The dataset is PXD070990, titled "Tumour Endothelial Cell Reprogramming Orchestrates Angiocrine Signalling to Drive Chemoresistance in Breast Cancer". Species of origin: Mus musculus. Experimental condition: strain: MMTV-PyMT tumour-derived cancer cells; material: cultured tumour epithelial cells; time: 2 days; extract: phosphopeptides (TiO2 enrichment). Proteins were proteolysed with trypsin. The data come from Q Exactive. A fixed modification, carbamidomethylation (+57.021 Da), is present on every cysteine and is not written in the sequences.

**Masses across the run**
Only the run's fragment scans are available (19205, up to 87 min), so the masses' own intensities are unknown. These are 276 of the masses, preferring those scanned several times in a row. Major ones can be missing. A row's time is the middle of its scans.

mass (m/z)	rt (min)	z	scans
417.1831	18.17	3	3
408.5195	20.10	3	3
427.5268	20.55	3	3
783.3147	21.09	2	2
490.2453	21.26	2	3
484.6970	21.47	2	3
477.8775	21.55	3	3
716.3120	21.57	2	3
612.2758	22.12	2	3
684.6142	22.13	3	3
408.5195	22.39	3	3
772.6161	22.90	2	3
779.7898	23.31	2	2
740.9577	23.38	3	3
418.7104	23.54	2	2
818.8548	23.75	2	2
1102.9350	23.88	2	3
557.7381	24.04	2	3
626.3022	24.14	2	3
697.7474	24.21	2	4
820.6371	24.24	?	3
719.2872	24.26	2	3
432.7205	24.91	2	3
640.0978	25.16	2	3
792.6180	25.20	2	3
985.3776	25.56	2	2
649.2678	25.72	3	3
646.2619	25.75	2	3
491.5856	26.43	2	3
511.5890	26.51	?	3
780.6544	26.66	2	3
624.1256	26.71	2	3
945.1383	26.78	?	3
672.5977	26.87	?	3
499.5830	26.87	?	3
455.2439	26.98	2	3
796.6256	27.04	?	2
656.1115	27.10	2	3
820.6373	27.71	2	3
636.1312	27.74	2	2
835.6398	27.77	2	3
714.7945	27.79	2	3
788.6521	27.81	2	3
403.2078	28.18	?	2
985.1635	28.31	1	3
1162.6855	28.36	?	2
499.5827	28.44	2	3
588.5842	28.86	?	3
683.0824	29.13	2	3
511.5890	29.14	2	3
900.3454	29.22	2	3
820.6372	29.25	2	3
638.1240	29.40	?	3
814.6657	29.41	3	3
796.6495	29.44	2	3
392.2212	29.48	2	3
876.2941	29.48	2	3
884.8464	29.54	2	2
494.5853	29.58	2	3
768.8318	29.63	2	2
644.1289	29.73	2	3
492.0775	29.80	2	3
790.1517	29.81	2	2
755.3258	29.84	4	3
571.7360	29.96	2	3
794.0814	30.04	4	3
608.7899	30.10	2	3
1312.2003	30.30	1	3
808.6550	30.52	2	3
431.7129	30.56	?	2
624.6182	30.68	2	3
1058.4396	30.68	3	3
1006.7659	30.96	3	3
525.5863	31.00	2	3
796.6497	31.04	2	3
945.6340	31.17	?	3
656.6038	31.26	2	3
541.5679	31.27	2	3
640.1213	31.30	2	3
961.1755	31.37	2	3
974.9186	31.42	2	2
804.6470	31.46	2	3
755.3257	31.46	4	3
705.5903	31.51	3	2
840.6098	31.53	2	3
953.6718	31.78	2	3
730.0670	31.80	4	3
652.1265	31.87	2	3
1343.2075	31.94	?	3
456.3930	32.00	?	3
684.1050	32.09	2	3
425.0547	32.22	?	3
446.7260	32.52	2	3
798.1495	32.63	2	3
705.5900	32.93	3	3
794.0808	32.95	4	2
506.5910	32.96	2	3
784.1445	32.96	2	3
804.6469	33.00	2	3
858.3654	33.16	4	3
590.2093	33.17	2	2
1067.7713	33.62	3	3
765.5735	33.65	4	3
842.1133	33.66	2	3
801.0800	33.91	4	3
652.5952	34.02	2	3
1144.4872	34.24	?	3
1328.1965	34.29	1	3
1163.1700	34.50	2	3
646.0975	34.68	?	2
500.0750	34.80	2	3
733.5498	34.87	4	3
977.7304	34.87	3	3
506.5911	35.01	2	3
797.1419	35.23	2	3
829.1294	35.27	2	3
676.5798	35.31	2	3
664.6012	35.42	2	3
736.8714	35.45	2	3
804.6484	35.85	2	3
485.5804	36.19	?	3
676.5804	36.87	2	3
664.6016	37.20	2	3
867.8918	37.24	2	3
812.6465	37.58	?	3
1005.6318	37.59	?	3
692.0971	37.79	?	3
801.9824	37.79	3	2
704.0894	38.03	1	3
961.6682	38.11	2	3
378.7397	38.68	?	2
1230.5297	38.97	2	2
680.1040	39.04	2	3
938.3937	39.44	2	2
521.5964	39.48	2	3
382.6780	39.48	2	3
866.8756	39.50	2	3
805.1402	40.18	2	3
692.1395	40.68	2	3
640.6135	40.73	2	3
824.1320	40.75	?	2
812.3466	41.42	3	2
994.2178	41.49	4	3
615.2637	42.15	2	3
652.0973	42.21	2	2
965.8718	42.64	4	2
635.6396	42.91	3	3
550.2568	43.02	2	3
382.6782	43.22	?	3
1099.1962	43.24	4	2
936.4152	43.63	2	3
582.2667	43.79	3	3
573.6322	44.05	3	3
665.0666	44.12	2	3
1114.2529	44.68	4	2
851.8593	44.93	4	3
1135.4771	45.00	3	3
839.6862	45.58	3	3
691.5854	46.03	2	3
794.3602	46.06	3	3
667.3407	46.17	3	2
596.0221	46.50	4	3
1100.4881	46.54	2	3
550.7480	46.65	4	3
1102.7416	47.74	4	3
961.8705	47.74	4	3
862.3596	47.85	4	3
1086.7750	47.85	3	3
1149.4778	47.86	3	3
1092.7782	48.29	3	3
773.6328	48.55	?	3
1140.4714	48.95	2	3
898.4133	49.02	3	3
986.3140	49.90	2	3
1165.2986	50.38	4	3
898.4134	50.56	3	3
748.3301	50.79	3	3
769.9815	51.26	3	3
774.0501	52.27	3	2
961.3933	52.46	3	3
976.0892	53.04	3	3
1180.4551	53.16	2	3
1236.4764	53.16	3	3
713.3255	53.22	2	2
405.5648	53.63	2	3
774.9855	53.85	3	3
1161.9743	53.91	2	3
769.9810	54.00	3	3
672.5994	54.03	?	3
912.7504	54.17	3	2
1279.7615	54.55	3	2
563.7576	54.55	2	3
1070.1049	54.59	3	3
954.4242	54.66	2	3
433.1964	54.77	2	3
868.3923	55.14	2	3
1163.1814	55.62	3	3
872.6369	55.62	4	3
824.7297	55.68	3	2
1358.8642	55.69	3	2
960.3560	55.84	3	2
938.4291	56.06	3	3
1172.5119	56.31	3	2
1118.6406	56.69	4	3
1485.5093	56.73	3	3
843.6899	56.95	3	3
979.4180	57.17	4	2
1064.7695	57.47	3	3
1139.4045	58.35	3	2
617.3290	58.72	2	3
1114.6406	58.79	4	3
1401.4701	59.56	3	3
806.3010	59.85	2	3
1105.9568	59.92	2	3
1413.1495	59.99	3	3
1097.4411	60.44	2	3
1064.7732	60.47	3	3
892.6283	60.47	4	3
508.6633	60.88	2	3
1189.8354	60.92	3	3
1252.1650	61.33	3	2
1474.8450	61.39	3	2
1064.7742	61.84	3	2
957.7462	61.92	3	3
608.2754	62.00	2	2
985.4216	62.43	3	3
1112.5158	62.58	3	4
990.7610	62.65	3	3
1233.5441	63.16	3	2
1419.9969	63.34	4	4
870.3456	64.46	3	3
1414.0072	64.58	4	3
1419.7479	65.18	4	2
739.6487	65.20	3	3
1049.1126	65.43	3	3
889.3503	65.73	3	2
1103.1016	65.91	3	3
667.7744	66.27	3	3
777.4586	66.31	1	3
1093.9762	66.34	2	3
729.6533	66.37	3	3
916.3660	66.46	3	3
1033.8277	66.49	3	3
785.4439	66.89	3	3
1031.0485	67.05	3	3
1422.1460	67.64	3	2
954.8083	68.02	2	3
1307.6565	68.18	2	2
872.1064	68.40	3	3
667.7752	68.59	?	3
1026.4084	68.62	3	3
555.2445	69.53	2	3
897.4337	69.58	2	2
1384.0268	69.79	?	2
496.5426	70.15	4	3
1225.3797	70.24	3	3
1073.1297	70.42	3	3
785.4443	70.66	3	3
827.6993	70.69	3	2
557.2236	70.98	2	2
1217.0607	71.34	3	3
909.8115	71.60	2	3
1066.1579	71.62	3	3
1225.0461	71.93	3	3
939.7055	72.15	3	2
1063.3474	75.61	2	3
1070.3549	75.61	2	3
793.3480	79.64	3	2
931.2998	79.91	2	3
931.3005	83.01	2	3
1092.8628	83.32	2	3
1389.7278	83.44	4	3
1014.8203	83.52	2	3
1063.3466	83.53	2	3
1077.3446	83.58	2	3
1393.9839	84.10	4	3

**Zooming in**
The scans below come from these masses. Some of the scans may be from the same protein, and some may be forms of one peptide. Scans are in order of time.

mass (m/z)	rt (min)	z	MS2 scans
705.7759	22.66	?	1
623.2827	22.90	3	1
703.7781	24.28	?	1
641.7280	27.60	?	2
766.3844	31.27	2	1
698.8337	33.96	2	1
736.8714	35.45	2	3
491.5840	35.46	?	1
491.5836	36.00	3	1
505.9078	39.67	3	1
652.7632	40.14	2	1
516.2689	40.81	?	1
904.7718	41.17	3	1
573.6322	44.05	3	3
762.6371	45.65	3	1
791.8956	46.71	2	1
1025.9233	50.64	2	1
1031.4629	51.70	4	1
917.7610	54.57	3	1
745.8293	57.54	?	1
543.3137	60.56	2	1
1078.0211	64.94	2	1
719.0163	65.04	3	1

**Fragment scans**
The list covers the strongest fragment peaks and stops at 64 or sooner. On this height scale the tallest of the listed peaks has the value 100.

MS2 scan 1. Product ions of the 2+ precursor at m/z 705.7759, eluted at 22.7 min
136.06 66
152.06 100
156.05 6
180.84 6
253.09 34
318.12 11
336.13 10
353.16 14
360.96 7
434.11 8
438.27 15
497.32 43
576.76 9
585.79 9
Proposed peptide: HDT[Phospho]PDTS[Phospho]PPRK 75%; HDTPDT[Phospho]S[Phospho]PPRK 10%
Same sequence; the site is what is uncertain.
Protein: BUD13 homolog (Bud13, Q8R149)
Peak labels (top candidate): 253.09 b2+, 336.13 b3-H3PO4+, 434.11 b3+, 497.32 y4+

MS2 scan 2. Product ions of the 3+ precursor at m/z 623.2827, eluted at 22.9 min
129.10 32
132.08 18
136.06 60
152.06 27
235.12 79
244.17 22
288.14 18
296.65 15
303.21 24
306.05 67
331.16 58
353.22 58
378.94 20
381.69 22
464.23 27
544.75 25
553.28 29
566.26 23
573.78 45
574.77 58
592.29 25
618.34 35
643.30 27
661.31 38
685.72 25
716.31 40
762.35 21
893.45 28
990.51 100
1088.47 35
Proposed peptide: HPASAQSTPSSTPHAS[Phospho]PK 90%
Protein: Putative monooxygenase p33MONOX (P33monox, Q9DBN4)
Peak labels: 129.10 y1-H2O+, 235.12 b2+, 244.17 y2+, 288.14 b3-H2O+, 296.65 b6++, 331.16 b7-H2O++, 381.69 b8-H2O++, 464.23 b5+, 544.75 y10++, 592.29 b6+, 618.34 y6-H3PO4+, 661.31 b7-H2O+, 716.31 y6+, 762.35 b8-H2O+, 893.45 y9-H3PO4+, 990.51 y10-H3PO4+, 1088.47 y10+

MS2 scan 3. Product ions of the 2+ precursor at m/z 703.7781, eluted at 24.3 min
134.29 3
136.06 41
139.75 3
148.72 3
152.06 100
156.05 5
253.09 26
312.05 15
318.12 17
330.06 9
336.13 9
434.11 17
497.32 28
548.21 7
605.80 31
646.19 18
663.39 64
Proposed peptide: HDT[Phospho]PDPS[Phospho]PPRK 90%
Protein: BUD13 homolog (Bud13, Q8R149)
Peak labels: 253.09 b2+, 336.13 b3-H3PO4+, 434.11 b3+, 497.32 y4+, 548.21 b5-H3PO4+, 646.19 b5+, 663.39 y6-H3PO4+

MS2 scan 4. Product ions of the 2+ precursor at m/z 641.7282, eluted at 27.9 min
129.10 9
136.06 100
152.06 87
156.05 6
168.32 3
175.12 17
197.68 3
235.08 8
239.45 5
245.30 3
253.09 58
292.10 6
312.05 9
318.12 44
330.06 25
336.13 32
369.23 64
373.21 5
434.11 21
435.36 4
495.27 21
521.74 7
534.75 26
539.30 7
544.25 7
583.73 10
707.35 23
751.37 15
Proposed peptide: HDT[Phospho]PDTS[Phospho]PPR 90%; HDT[Phospho]PDT[Phospho]SPPR 5%
Same sequence; the site is what is uncertain.
Protein: BUD13 homolog (Bud13, Q8R149)
Peak labels (top candidate): 175.12 y1+, 235.08 b2-H2O+, 253.09 b2+, 336.13 b3-H3PO4+, 369.23 y3+, 434.11 b3+, 539.30 y5-H3PO4+, 751.37 y7-H3PO4+

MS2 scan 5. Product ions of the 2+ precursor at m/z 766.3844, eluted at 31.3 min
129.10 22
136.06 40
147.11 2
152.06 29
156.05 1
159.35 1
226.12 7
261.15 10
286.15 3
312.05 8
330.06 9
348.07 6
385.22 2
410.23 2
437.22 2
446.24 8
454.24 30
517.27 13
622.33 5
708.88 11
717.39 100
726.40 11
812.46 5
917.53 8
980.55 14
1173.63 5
Proposed peptide: REVS[Phospho]PAPVVAGQNK 99%
Protein: Signal-induced proliferation-associated 1-like protein 3 (Sipa1l3, G3X9J0)
Peak labels: 129.10 y1-H2O+, 147.11 y1+, 261.15 y2+, 286.15 b2+, 385.22 b3+, 446.24 y4+, 454.24 b4-H3PO4+, 517.27 y5+, 622.33 b6-H3PO4+, 717.39 precursor-H3PO4++, 812.46 y8+, 917.53 b9-H3PO4+, 980.55 y10+, 1173.63 b12-H3PO4+

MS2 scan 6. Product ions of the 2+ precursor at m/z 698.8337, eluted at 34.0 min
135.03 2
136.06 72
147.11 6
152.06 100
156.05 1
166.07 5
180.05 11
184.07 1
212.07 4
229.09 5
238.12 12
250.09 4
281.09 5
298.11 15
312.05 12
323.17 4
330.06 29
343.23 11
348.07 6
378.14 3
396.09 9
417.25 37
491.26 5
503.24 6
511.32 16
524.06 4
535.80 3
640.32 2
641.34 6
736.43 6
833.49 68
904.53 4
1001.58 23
Proposed peptide: NNS[Phospho]PAPPQPAPVK 99%
Protein: Cyclin-dependent kinase 12 (Cdk12, Q14AX6)
Peak labels: 147.11 y1+, 212.07 b2-NH3+, 229.09 b2+, 298.11 b3-H3PO4+, 323.17 int(PPQ), 343.23 y3+, 396.09 b3+, 417.25 y8++, 491.26 int(PAPPQ), 511.32 y5+, 535.80 y11-H3PO4++, 736.43 y7+, 833.49 y8+, 904.53 y9+, 1001.58 y10+

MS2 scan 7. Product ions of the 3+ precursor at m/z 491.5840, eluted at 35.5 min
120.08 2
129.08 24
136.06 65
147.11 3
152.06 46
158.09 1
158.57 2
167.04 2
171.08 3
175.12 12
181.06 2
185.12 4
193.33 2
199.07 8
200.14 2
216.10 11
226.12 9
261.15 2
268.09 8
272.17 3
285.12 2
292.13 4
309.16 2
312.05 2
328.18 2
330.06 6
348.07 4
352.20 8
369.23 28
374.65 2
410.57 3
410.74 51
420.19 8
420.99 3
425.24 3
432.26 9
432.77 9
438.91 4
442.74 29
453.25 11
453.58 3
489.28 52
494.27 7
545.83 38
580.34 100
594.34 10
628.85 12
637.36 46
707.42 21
Proposed peptide: TNS[Phospho]LNRPGALPPR 99%
Protein: SH3 domain-containing kinase-binding protein 1 (Sh3kbp1, Q8R550)
Peak labels: 158.09 y1-NH3+, 175.12 y1+, 185.12 y3++, 199.07 b2-NH3+, 216.10 b2+, 226.12 int(PGA), 272.17 y2+, 285.12 b3-H3PO4+, 352.20 y3-NH3+, 369.23 y3+, 432.26 y8++, 432.77 y8++ M+1, 489.28 y9++, 545.83 y10++, 580.34 y11-H3PO4++, 637.36 y12-H3PO4++, 707.42 y7+

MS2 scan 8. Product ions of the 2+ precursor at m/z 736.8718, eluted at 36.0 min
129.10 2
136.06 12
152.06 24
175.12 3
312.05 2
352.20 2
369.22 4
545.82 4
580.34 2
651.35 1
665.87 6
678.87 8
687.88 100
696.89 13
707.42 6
The same neutral mass as scan 7, at another charge and at about the same time. Shared peaks include scan 7's y1+, y3+, y7+ and y10++.
Proposed peptide: TNS[Phospho]LNRPGALPPR 85%; T[Phospho]NSLNRPGALPPR 5%
Same sequence; the site is what is uncertain.
Protein: SH3 domain-containing kinase-binding protein 1 (Sh3kbp1, Q8R550)
Peak labels (top candidate): 175.12 y1+, 352.20 y3-NH3+, 369.22 y3+, 545.82 y10++, 580.34 y11-H3PO4++, 687.88 precursor-H3PO4++, 707.42 y7+

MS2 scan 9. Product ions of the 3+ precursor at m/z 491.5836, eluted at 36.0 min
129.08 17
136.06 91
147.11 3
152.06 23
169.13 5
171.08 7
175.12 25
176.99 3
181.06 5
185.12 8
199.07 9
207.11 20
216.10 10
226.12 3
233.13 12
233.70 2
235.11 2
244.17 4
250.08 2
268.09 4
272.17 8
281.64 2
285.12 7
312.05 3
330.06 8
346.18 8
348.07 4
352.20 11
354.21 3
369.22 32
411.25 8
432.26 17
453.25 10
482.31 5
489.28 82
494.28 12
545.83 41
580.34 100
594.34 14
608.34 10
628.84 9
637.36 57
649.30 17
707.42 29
The same neutral mass as scan 8, at another charge and at about the same time. Shared peaks include scan 8's y1+, y3+, y7+ and y10++.
Proposed peptide: TNS[Phospho]LNRPGALPPR 99%
Protein: SH3 domain-containing kinase-binding protein 1 (Sh3kbp1, Q8R550)
Peak labels: 175.12 y1+, 185.12 y3++, 199.07 b2-NH3+, 216.10 b2+, 226.12 int(PGA), 272.17 y2+, 285.12 b3-H3PO4+, 352.20 y3-NH3+, 354.21 y7++, 369.22 y3+, 432.26 y8++, 482.31 y4+, 489.28 y9++, 545.83 y10++, 580.34 y11-H3PO4++, 637.36 y12-H3PO4++, 707.42 y7+

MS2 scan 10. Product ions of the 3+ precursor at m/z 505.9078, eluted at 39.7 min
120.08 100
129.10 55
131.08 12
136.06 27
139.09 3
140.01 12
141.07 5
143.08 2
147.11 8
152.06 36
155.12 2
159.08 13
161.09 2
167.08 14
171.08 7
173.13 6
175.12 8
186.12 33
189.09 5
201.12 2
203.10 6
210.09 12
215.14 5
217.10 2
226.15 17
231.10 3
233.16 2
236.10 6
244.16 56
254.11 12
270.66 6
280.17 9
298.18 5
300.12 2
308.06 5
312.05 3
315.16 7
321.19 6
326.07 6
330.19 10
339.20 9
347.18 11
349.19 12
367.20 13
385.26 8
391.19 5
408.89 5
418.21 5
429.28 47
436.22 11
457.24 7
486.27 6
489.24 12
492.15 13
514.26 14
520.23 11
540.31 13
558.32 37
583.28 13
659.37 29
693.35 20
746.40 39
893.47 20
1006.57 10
Proposed peptide: ASS[Phospho]PSLFSTEGKPK 90%; AS[Phospho]SPSLFSTEGKPK 10%
Same sequence; the site is what is uncertain.
Protein: SH3 domain-containing kinase-binding protein 1 (Sh3kbp1, Q8R550)
Peak labels (top candidate): 120.08 imm. F, 129.10 y1-H2O+, 131.08 a2+, 141.07 b2-H2O+, 147.11 y1+, 159.08 b2+, 173.13 int(SL-CO), 186.12 int(GK), 201.12 int(SL), 203.10 int(TE-CO), 215.14 y4++, 226.15 y2-H2O+, 231.10 int(TE), 244.16 y2+, 270.66 y5-H2O++, 280.17 int(PSL-H2O), 298.18 int(PSL), 308.06 b3-H2O+, 315.16 int(EGK), 321.19 y6-H2O++, 326.07 b3+, 330.19 y6++, 429.28 y4+, 492.15 b5-H2O+, 540.31 y5-H2O+, 558.32 y5+, 659.37 y6+, 746.40 y7+, 893.47 y8+

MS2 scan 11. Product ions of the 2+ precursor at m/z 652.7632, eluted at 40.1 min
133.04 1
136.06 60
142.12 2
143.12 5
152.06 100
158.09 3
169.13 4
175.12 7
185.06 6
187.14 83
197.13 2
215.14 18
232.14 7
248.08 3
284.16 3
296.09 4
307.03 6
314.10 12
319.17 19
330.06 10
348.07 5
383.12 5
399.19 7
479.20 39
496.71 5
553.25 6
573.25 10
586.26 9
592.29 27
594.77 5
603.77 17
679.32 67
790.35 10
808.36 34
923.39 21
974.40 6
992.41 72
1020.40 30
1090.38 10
Proposed peptide: TLS[Phospho]DESLCSGR 99%
Protein: Signal-induced proliferation-associated 1-like protein 3 (Sipa1l3, G3X9J0)
Peak labels: 133.04 imm. C(cam), 158.09 y1-NH3+, 175.12 y1+, 187.14 a2+, 197.13 b2-H2O+, 215.14 b2+, 232.14 y2+, 284.16 b3-H3PO4+, 319.17 y3+, 399.19 b4-H3PO4+, 479.20 y4+, 496.71 y9-H3PO4++, 553.25 y10-H3PO4++, 592.29 y5+, 603.77 precursor-H3PO4++, 679.32 y6+, 790.35 y7-H2O+, 808.36 y7+, 923.39 y8+, 992.41 y9-H3PO4+, 1090.38 y9+

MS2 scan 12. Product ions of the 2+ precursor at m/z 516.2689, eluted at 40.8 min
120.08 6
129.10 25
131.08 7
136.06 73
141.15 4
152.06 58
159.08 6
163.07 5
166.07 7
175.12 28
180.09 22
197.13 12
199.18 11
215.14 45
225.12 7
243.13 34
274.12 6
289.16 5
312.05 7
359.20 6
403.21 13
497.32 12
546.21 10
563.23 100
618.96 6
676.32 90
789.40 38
Proposed peptide: ELLLCNNR 99%
Protein: Geranylgeranyl transferase type-2 subunit alpha (Rabggta, Q9JHK4)
Peak labels: 175.12 y1+, 215.14 a2+, 225.12 b2-H2O+, 243.13 b2+, 274.12 int(LC), 289.16 y2+, 403.21 y3+, 546.21 y4-NH3+, 563.23 y4+, 676.32 y5+, 789.40 y6+

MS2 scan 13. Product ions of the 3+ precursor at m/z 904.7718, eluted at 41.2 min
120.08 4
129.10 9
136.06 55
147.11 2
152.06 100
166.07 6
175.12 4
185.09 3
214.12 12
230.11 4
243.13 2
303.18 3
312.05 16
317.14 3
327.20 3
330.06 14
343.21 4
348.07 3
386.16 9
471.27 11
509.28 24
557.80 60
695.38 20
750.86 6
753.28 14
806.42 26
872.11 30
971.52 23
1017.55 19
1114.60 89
Proposed peptide: RCS[Phospho]SSLPPIQAPSHPPPQPPTQPR 60%; RCSS[Phospho]SLPPIQAPSHPPPQPPTQPR 20%; RCSSS[Phospho]LPPIQAPSHPPPQPPTQPR 10%
Same sequence; the site is what is uncertain.
Protein: Rho GTPase-activating protein 17 (Arhgap17, Q3UIA2)
Peak labels (top candidate): 175.12 y1+, 185.09 int(PS), 230.11 int(TQ), 317.14 b2+, 386.16 b3-H3PO4+, 509.28 y9++, 557.80 y10++, 695.38 y6+, 750.86 b14-H3PO4++, 753.28 b6-H2O+, 806.42 y7-NH3+, 872.11 precursor-H3PO4+++, 971.52 y18++, 1017.55 y9+, 1114.60 y10+

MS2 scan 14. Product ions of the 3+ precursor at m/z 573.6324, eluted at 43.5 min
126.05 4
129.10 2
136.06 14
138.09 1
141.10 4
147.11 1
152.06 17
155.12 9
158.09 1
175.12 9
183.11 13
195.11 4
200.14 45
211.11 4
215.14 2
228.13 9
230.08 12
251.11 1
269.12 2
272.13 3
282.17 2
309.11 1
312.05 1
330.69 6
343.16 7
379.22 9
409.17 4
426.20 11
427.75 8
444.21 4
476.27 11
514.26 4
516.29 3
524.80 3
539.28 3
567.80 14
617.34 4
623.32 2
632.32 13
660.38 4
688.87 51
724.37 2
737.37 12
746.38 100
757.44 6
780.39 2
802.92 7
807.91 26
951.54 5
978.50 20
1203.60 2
Proposed peptide: NLDIERPTYTNLNR 99%
Protein: Tubulin alpha-1B chain (Tuba1b, P05213) (or a close relative)
Peak labels: 158.09 y1-NH3+, 175.12 y1+, 200.14 a2+, 211.11 b2-NH3+, 228.13 b2+, 272.13 y2-NH3+, 343.16 b3+, 514.26 int(DIER), 516.29 y4+, 567.80 y9++, 617.34 y5+, 623.32 y10-H2O++, 632.32 y10++, 688.87 y11++, 724.37 b6-NH3+, 737.37 y12-H2O++, 746.38 y12++, 780.39 y6+, 802.92 y13++, 978.50 y8+, 1203.60 b10+

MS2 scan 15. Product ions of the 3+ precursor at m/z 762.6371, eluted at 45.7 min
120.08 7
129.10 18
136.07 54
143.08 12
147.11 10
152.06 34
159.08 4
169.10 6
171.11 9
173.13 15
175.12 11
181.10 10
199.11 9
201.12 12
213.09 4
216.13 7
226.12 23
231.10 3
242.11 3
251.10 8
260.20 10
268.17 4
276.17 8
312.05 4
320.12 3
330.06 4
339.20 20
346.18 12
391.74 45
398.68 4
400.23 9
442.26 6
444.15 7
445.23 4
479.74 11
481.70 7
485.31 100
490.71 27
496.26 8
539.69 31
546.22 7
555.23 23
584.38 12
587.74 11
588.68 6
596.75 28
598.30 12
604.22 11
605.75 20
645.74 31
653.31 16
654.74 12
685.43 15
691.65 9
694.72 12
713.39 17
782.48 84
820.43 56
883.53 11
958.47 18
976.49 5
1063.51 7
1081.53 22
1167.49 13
Proposed peptide: KRDS[Phospho]ES[Phospho]ES[Phospho]DETPTVPQLK 85%
Protein: H/ACA ribonucleoprotein complex subunit DKC1 (Dkc1, Q9ESX5)
Peak labels: 129.10 y1-H2O+, 147.11 y1+, 260.20 y2+, 339.20 int(PQL), 391.74 y7++, 400.23 b3+, 442.26 y8++, 485.31 y4+, 584.38 y5+, 588.68 b9-H3PO4++, 598.30 b5-H3PO4+, 685.43 y6+, 782.48 y7+, 883.53 y8+

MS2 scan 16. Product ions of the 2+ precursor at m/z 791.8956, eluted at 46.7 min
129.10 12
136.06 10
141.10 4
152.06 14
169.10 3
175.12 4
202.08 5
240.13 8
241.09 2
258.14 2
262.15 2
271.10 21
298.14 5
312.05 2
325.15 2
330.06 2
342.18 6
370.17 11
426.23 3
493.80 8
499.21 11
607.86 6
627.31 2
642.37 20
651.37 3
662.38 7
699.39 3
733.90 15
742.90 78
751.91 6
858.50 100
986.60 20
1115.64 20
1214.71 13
Proposed peptide: SNS[Phospho]VEKPVSSLLSR 98%
Protein: Ena/VASP-like protein (Evl, P70429)
Peak labels: 175.12 y1+, 202.08 b2+, 240.13 int(EK-H2O), 258.14 int(EK), 262.15 y2+, 271.10 b3-H3PO4+, 370.17 b4-H3PO4+, 493.80 y9++, 499.21 b5-H3PO4+, 607.86 y11++, 627.31 b6-H3PO4+, 642.37 y12-H3PO4++, 662.38 y6+, 699.39 y13-H3PO4++, 742.90 precursor-H3PO4++, 858.50 y8+, 986.60 y9+, 1115.64 y10+, 1214.71 y11+

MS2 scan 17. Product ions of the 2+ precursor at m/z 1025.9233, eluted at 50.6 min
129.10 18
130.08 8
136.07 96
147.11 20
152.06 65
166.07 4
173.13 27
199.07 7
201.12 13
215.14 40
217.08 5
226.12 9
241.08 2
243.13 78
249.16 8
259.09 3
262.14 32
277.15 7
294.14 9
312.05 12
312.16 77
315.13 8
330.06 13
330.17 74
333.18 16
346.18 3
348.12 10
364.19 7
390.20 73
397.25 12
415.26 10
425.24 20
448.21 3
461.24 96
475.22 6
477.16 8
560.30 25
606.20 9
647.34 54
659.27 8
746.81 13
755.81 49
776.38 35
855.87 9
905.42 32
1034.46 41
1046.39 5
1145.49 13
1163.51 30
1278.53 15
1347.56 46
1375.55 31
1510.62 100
Proposed peptide: LESLYS[Phospho]DEEEESVAGADK 99%
Protein: Solute carrier family 12 member 4 (Slc12a4, Q9JIS8)
Peak labels: 129.10 y1-H2O+, 130.08 y1-NH3+, 147.11 y1+, 173.13 int(SL-CO), 199.07 int(ES-H2O), 201.12 int(SL), 215.14 a2+, 217.08 int(ES), 241.08 int(EE-H2O), 243.13 b2+, 249.16 int(LY-CO), 259.09 int(EE), 262.14 y2+, 277.15 int(LY), 312.16 b3-H2O+, 315.13 int(AGAD), 330.17 b3+, 333.18 y3+, 346.18 int(SLY-H2O), 364.19 int(SLY), 390.20 y4+, 425.24 b4-H2O+, 461.24 y5+, 560.30 y6+, 647.34 y7+, 755.81 y14-H3PO4++, 776.38 y8+, 855.87 y16-H3PO4++, 905.42 y9+, 1034.46 y10+, 1145.49 y11-H2O+, 1163.51 y11+, 1278.53 y12+, 1347.56 y13-H3PO4+, 1510.62 y14-H3PO4+

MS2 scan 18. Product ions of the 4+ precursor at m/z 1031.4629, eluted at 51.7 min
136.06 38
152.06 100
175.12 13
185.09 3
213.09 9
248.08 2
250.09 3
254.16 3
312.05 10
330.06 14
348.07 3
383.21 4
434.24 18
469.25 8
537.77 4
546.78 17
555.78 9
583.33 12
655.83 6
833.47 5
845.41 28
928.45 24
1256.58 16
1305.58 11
Proposed peptide: RPPSQSLTSSSLSSPDIFDS[Phospho]PS[Phospho]PEEDKEEHISLAHR 20%; RPPSQSLTSSS[Phospho]LSSPDIFDSPS[Phospho]PEEDKEEHISLAHR 10%; RPPSQSLTS[Phospho]SSLSSPDIFDSPS[Phospho]PEEDKEEHISLAHR 10%; RPPSQSLTSS[Phospho]SLSSPDIFDSPS[Phospho]PEEDKEEHISLAHR 10%
Same sequence; the site is what is uncertain.
Protein: SH3 domain-containing kinase-binding protein 1 (Sh3kbp1, Q8R550), if the peptide is right
Peak labels (top candidate): 175.12 y1+, 254.16 b2+, 383.21 y3+, 434.24 b8++, 537.77 y9-NH3++, 555.78 b11-H2O++, 583.33 y5+, 655.83 b13-H2O++, 833.47 y7+, 845.41 y14++, 928.45 y16-H3PO4++, 1305.58 y22-H3PO4++

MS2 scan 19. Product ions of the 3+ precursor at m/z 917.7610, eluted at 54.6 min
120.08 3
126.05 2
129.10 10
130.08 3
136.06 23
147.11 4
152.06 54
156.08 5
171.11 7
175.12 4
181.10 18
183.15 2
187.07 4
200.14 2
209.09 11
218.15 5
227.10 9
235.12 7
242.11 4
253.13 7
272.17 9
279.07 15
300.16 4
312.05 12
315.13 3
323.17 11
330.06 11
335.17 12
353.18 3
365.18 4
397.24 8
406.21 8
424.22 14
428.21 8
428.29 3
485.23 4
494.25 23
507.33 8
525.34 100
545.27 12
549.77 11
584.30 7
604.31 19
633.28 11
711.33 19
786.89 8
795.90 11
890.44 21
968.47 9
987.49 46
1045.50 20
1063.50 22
Proposed peptide: LGEQGPEPGPTPPQTPT[Phospho]PPST[Phospho]PPLAK 55%; LGEQGPEPGPTPPQTPT[Phospho]PPS[Phospho]TPPLAK 25%; LGEQGPEPGPTPPQT[Phospho]PTPPST[Phospho]PPLAK 15%; LGEQGPEPGPTPPQT[Phospho]PTPPS[Phospho]TPPLAK 5%
Same sequence; the site is what is uncertain.
Protein: Rho GTPase-activating protein 17 (Arhgap17, Q3UIA2)
Peak labels (top candidate): 129.10 y1-H2O+, 130.08 y1-NH3+, 147.11 y1+, 171.11 b2+, 187.07 int(GE), 200.14 y2-H2O+, 209.09 int(PE-H2O), 218.15 y2+, 227.10 int(PE), 279.07 int(PT[Phospho]), 300.16 b3+, 315.13 int(GEQ), 323.17 int(PPQ), 353.18 int(PGPT), 424.22 int(TPPQ), 428.21 b4+, 428.29 y4+, 485.23 b5+, 494.25 y9++, 525.34 y5+, 584.30 y11-H3PO4++, 633.28 y11++, 711.33 b7+, 795.90 y15-H3PO4++, 890.44 y8+, 987.49 y9+, 1045.50 b11-H2O+, 1063.50 b11+

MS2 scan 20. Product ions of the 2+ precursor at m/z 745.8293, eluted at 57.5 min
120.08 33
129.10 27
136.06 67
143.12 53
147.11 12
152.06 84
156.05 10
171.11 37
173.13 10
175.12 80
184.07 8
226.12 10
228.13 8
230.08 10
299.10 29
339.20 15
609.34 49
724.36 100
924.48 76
Proposed peptide: GLGS[Phospho]GDTVDSSIFR 90%
Protein: Signal-induced proliferation-associated 1-like protein 3 (Sipa1l3, G3X9J0)
Peak labels: 120.08 imm. F, 143.12 a2+, 171.11 b2+, 175.12 y1+, 228.13 b3+, 609.34 y5+, 724.36 y6+, 924.48 y8+

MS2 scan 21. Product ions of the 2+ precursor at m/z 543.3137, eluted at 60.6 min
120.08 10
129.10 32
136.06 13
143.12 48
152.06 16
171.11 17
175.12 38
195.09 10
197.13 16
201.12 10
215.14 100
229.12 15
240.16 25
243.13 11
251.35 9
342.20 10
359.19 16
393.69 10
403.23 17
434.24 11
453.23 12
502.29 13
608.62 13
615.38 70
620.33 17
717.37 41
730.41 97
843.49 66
Proposed peptide: EIIDLVLDR 99%
Protein: Tubulin alpha-1B chain (Tuba1b, P05213) (or a close relative)
Peak labels: 175.12 y1+, 201.12 int(ID-CO), 215.14 a2+, 229.12 int(ID), 243.13 b2+, 342.20 int(IID), 403.23 y3+, 453.23 b4-H2O+, 502.29 y4+, 615.38 y5+, 730.41 y6+, 843.49 y7+

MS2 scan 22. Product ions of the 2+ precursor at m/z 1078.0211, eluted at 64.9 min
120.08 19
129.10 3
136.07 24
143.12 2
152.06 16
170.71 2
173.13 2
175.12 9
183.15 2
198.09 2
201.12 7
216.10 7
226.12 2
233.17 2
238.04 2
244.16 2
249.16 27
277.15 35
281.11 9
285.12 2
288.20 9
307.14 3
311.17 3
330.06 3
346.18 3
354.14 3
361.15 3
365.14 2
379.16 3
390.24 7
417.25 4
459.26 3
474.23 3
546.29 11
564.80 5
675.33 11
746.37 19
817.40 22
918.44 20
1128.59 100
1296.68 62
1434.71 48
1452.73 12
Proposed peptide: YLLSQSS[Phospho]PAPLTAAEEELR 75%; YLLSQS[Phospho]SPAPLTAAEEELR 20%; YLLS[Phospho]QSSPAPLTAAEEELR 5%
Same sequence; the site is what is uncertain.
Protein: Twinfilin-1 (Twf1, Q91YR1)
Peak labels (top candidate): 173.13 int(LS-CO), 175.12 y1+, 198.09 int(SQ-H2O), 201.12 int(LS), 216.10 int(SQ), 249.16 a2+, 277.15 b2+, 288.20 y2+, 390.24 b3+, 417.25 y3+, 459.26 b4-H2O+, 546.29 y4+, 564.80 y10++, 675.33 y5+, 746.37 y6+, 817.40 y7+, 918.44 y8+, 1128.59 y10+, 1296.68 y12+, 1452.73 y14-H3PO4+

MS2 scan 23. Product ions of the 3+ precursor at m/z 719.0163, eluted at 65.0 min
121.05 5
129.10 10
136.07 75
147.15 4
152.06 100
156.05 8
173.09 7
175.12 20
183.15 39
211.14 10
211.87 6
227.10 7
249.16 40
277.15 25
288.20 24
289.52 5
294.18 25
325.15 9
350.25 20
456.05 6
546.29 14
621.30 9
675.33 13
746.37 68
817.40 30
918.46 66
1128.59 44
Proposed peptide: YLLSQSS[Phospho]PAPLTAAEEELR 60%; YLLSQS[Phospho]SPAPLTAAEEELR 20%; YLLS[Phospho]QSSPAPLTAAEEELR 15%
Same sequence; the site is what is uncertain.
Protein: Twinfilin-1 (Twf1, Q91YR1)
Peak labels (top candidate): 173.09 int(TA), 175.12 y1+, 183.15 int(PL-CO), 211.14 int(PL), 249.16 a2+, 277.15 b2+, 288.20 y2+, 546.29 y4+, 675.33 y5+, 746.37 y6+, 817.40 y7+, 918.46 y8+, 1128.59 y10+

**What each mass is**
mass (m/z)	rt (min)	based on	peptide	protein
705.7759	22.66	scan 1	HDT[Phospho]PDTS[Phospho]PPRK (site uncertain)	Bud13
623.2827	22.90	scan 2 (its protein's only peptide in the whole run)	HPASAQSTPSSTPHAS[Phospho]PK	P33monox (rests on one peptide)
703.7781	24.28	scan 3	HDT[Phospho]PDPS[Phospho]PPRK	Bud13
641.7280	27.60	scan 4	HDT[Phospho]PDTS[Phospho]PPR (site uncertain)	Bud13
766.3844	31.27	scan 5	REVS[Phospho]PAPVVAGQNK	Sipa1l3
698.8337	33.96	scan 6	NNS[Phospho]PAPPQPAPVK	Cdk12
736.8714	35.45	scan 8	TNS[Phospho]LNRPGALPPR (site uncertain)	Sh3kbp1
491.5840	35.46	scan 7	TNS[Phospho]LNRPGALPPR	Sh3kbp1
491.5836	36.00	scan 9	TNS[Phospho]LNRPGALPPR	Sh3kbp1
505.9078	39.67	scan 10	ASS[Phospho]PSLFSTEGKPK (site uncertain)	Sh3kbp1
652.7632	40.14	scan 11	TLS[Phospho]DESLCSGR	Sipa1l3
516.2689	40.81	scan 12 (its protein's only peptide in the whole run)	ELLLCNNR	Rabggta (rests on one peptide)
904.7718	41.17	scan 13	RCS[Phospho]SSLPPIQAPSHPPPQPPTQPR (site uncertain)	Arhgap17
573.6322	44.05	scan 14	NLDIERPTYTNLNR	Tuba1b (or a close relative)
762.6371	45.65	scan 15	KRDS[Phospho]ES[Phospho]ES[Phospho]DETPTVPQLK	Dkc1
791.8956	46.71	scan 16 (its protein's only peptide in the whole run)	SNS[Phospho]VEKPVSSLLSR	Evl (rests on one peptide)
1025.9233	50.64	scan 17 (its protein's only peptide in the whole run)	LESLYS[Phospho]DEEEESVAGADK	Slc12a4 (rests on one peptide)
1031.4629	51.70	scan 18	RPPSQSLTSSSLSSPDIFDS[Phospho]PS[Phospho]PEEDKEEHISLAHR (only a guess)	Sh3kbp1, if the peptide is right
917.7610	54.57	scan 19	LGEQGPEPGPTPPQTPT[Phospho]PPST[Phospho]PPLAK (site uncertain)	Arhgap17
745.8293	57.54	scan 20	GLGS[Phospho]GDTVDSSIFR	Sipa1l3
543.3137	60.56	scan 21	EIIDLVLDR	Tuba1b (or a close relative)
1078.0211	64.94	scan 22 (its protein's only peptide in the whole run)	YLLSQSS[Phospho]PAPLTAAEEELR (site uncertain)	Twf1 (rests on one peptide)
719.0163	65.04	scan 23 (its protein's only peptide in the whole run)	YLLSQSS[Phospho]PAPLTAAEEELR (site uncertain)	Twf1 (rests on one peptide)

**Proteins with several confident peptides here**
- Scans 1, 3 and 4: 3 peptides of BUD13 homolog (Bud13, Q8R149). These scans cover residues 129-139 and 142-152 of its 637 residues.
- Scans 5, 11 and 20: 3 peptides of Signal-induced proliferation-associated 1-like protein 3 (Sipa1l3, G3X9J0). These scans cover residues 283-296, 1355-1368 and 1536-1546 of its 1776 residues.
- Scans 7, 8, 9 and 10: 2 peptides of SH3 domain-containing kinase-binding protein 1 (Sh3kbp1, Q8R550). These scans cover residues 452-464 and 629-642 of its 709 residues. Scan 18 may belong here too.
- Scans 13 and 19: 2 peptides of Rho GTPase-activating protein 17 (Arhgap17, Q3UIA2). These scans cover residues 696-745 of its 846 residues.
- Scans 14 and 21: 2 peptides of Tubulin alpha-1B chain (Tuba1b, P05213). These scans cover residues 113-121 and 216-229 of its 451 residues. Each could also come from a close relative.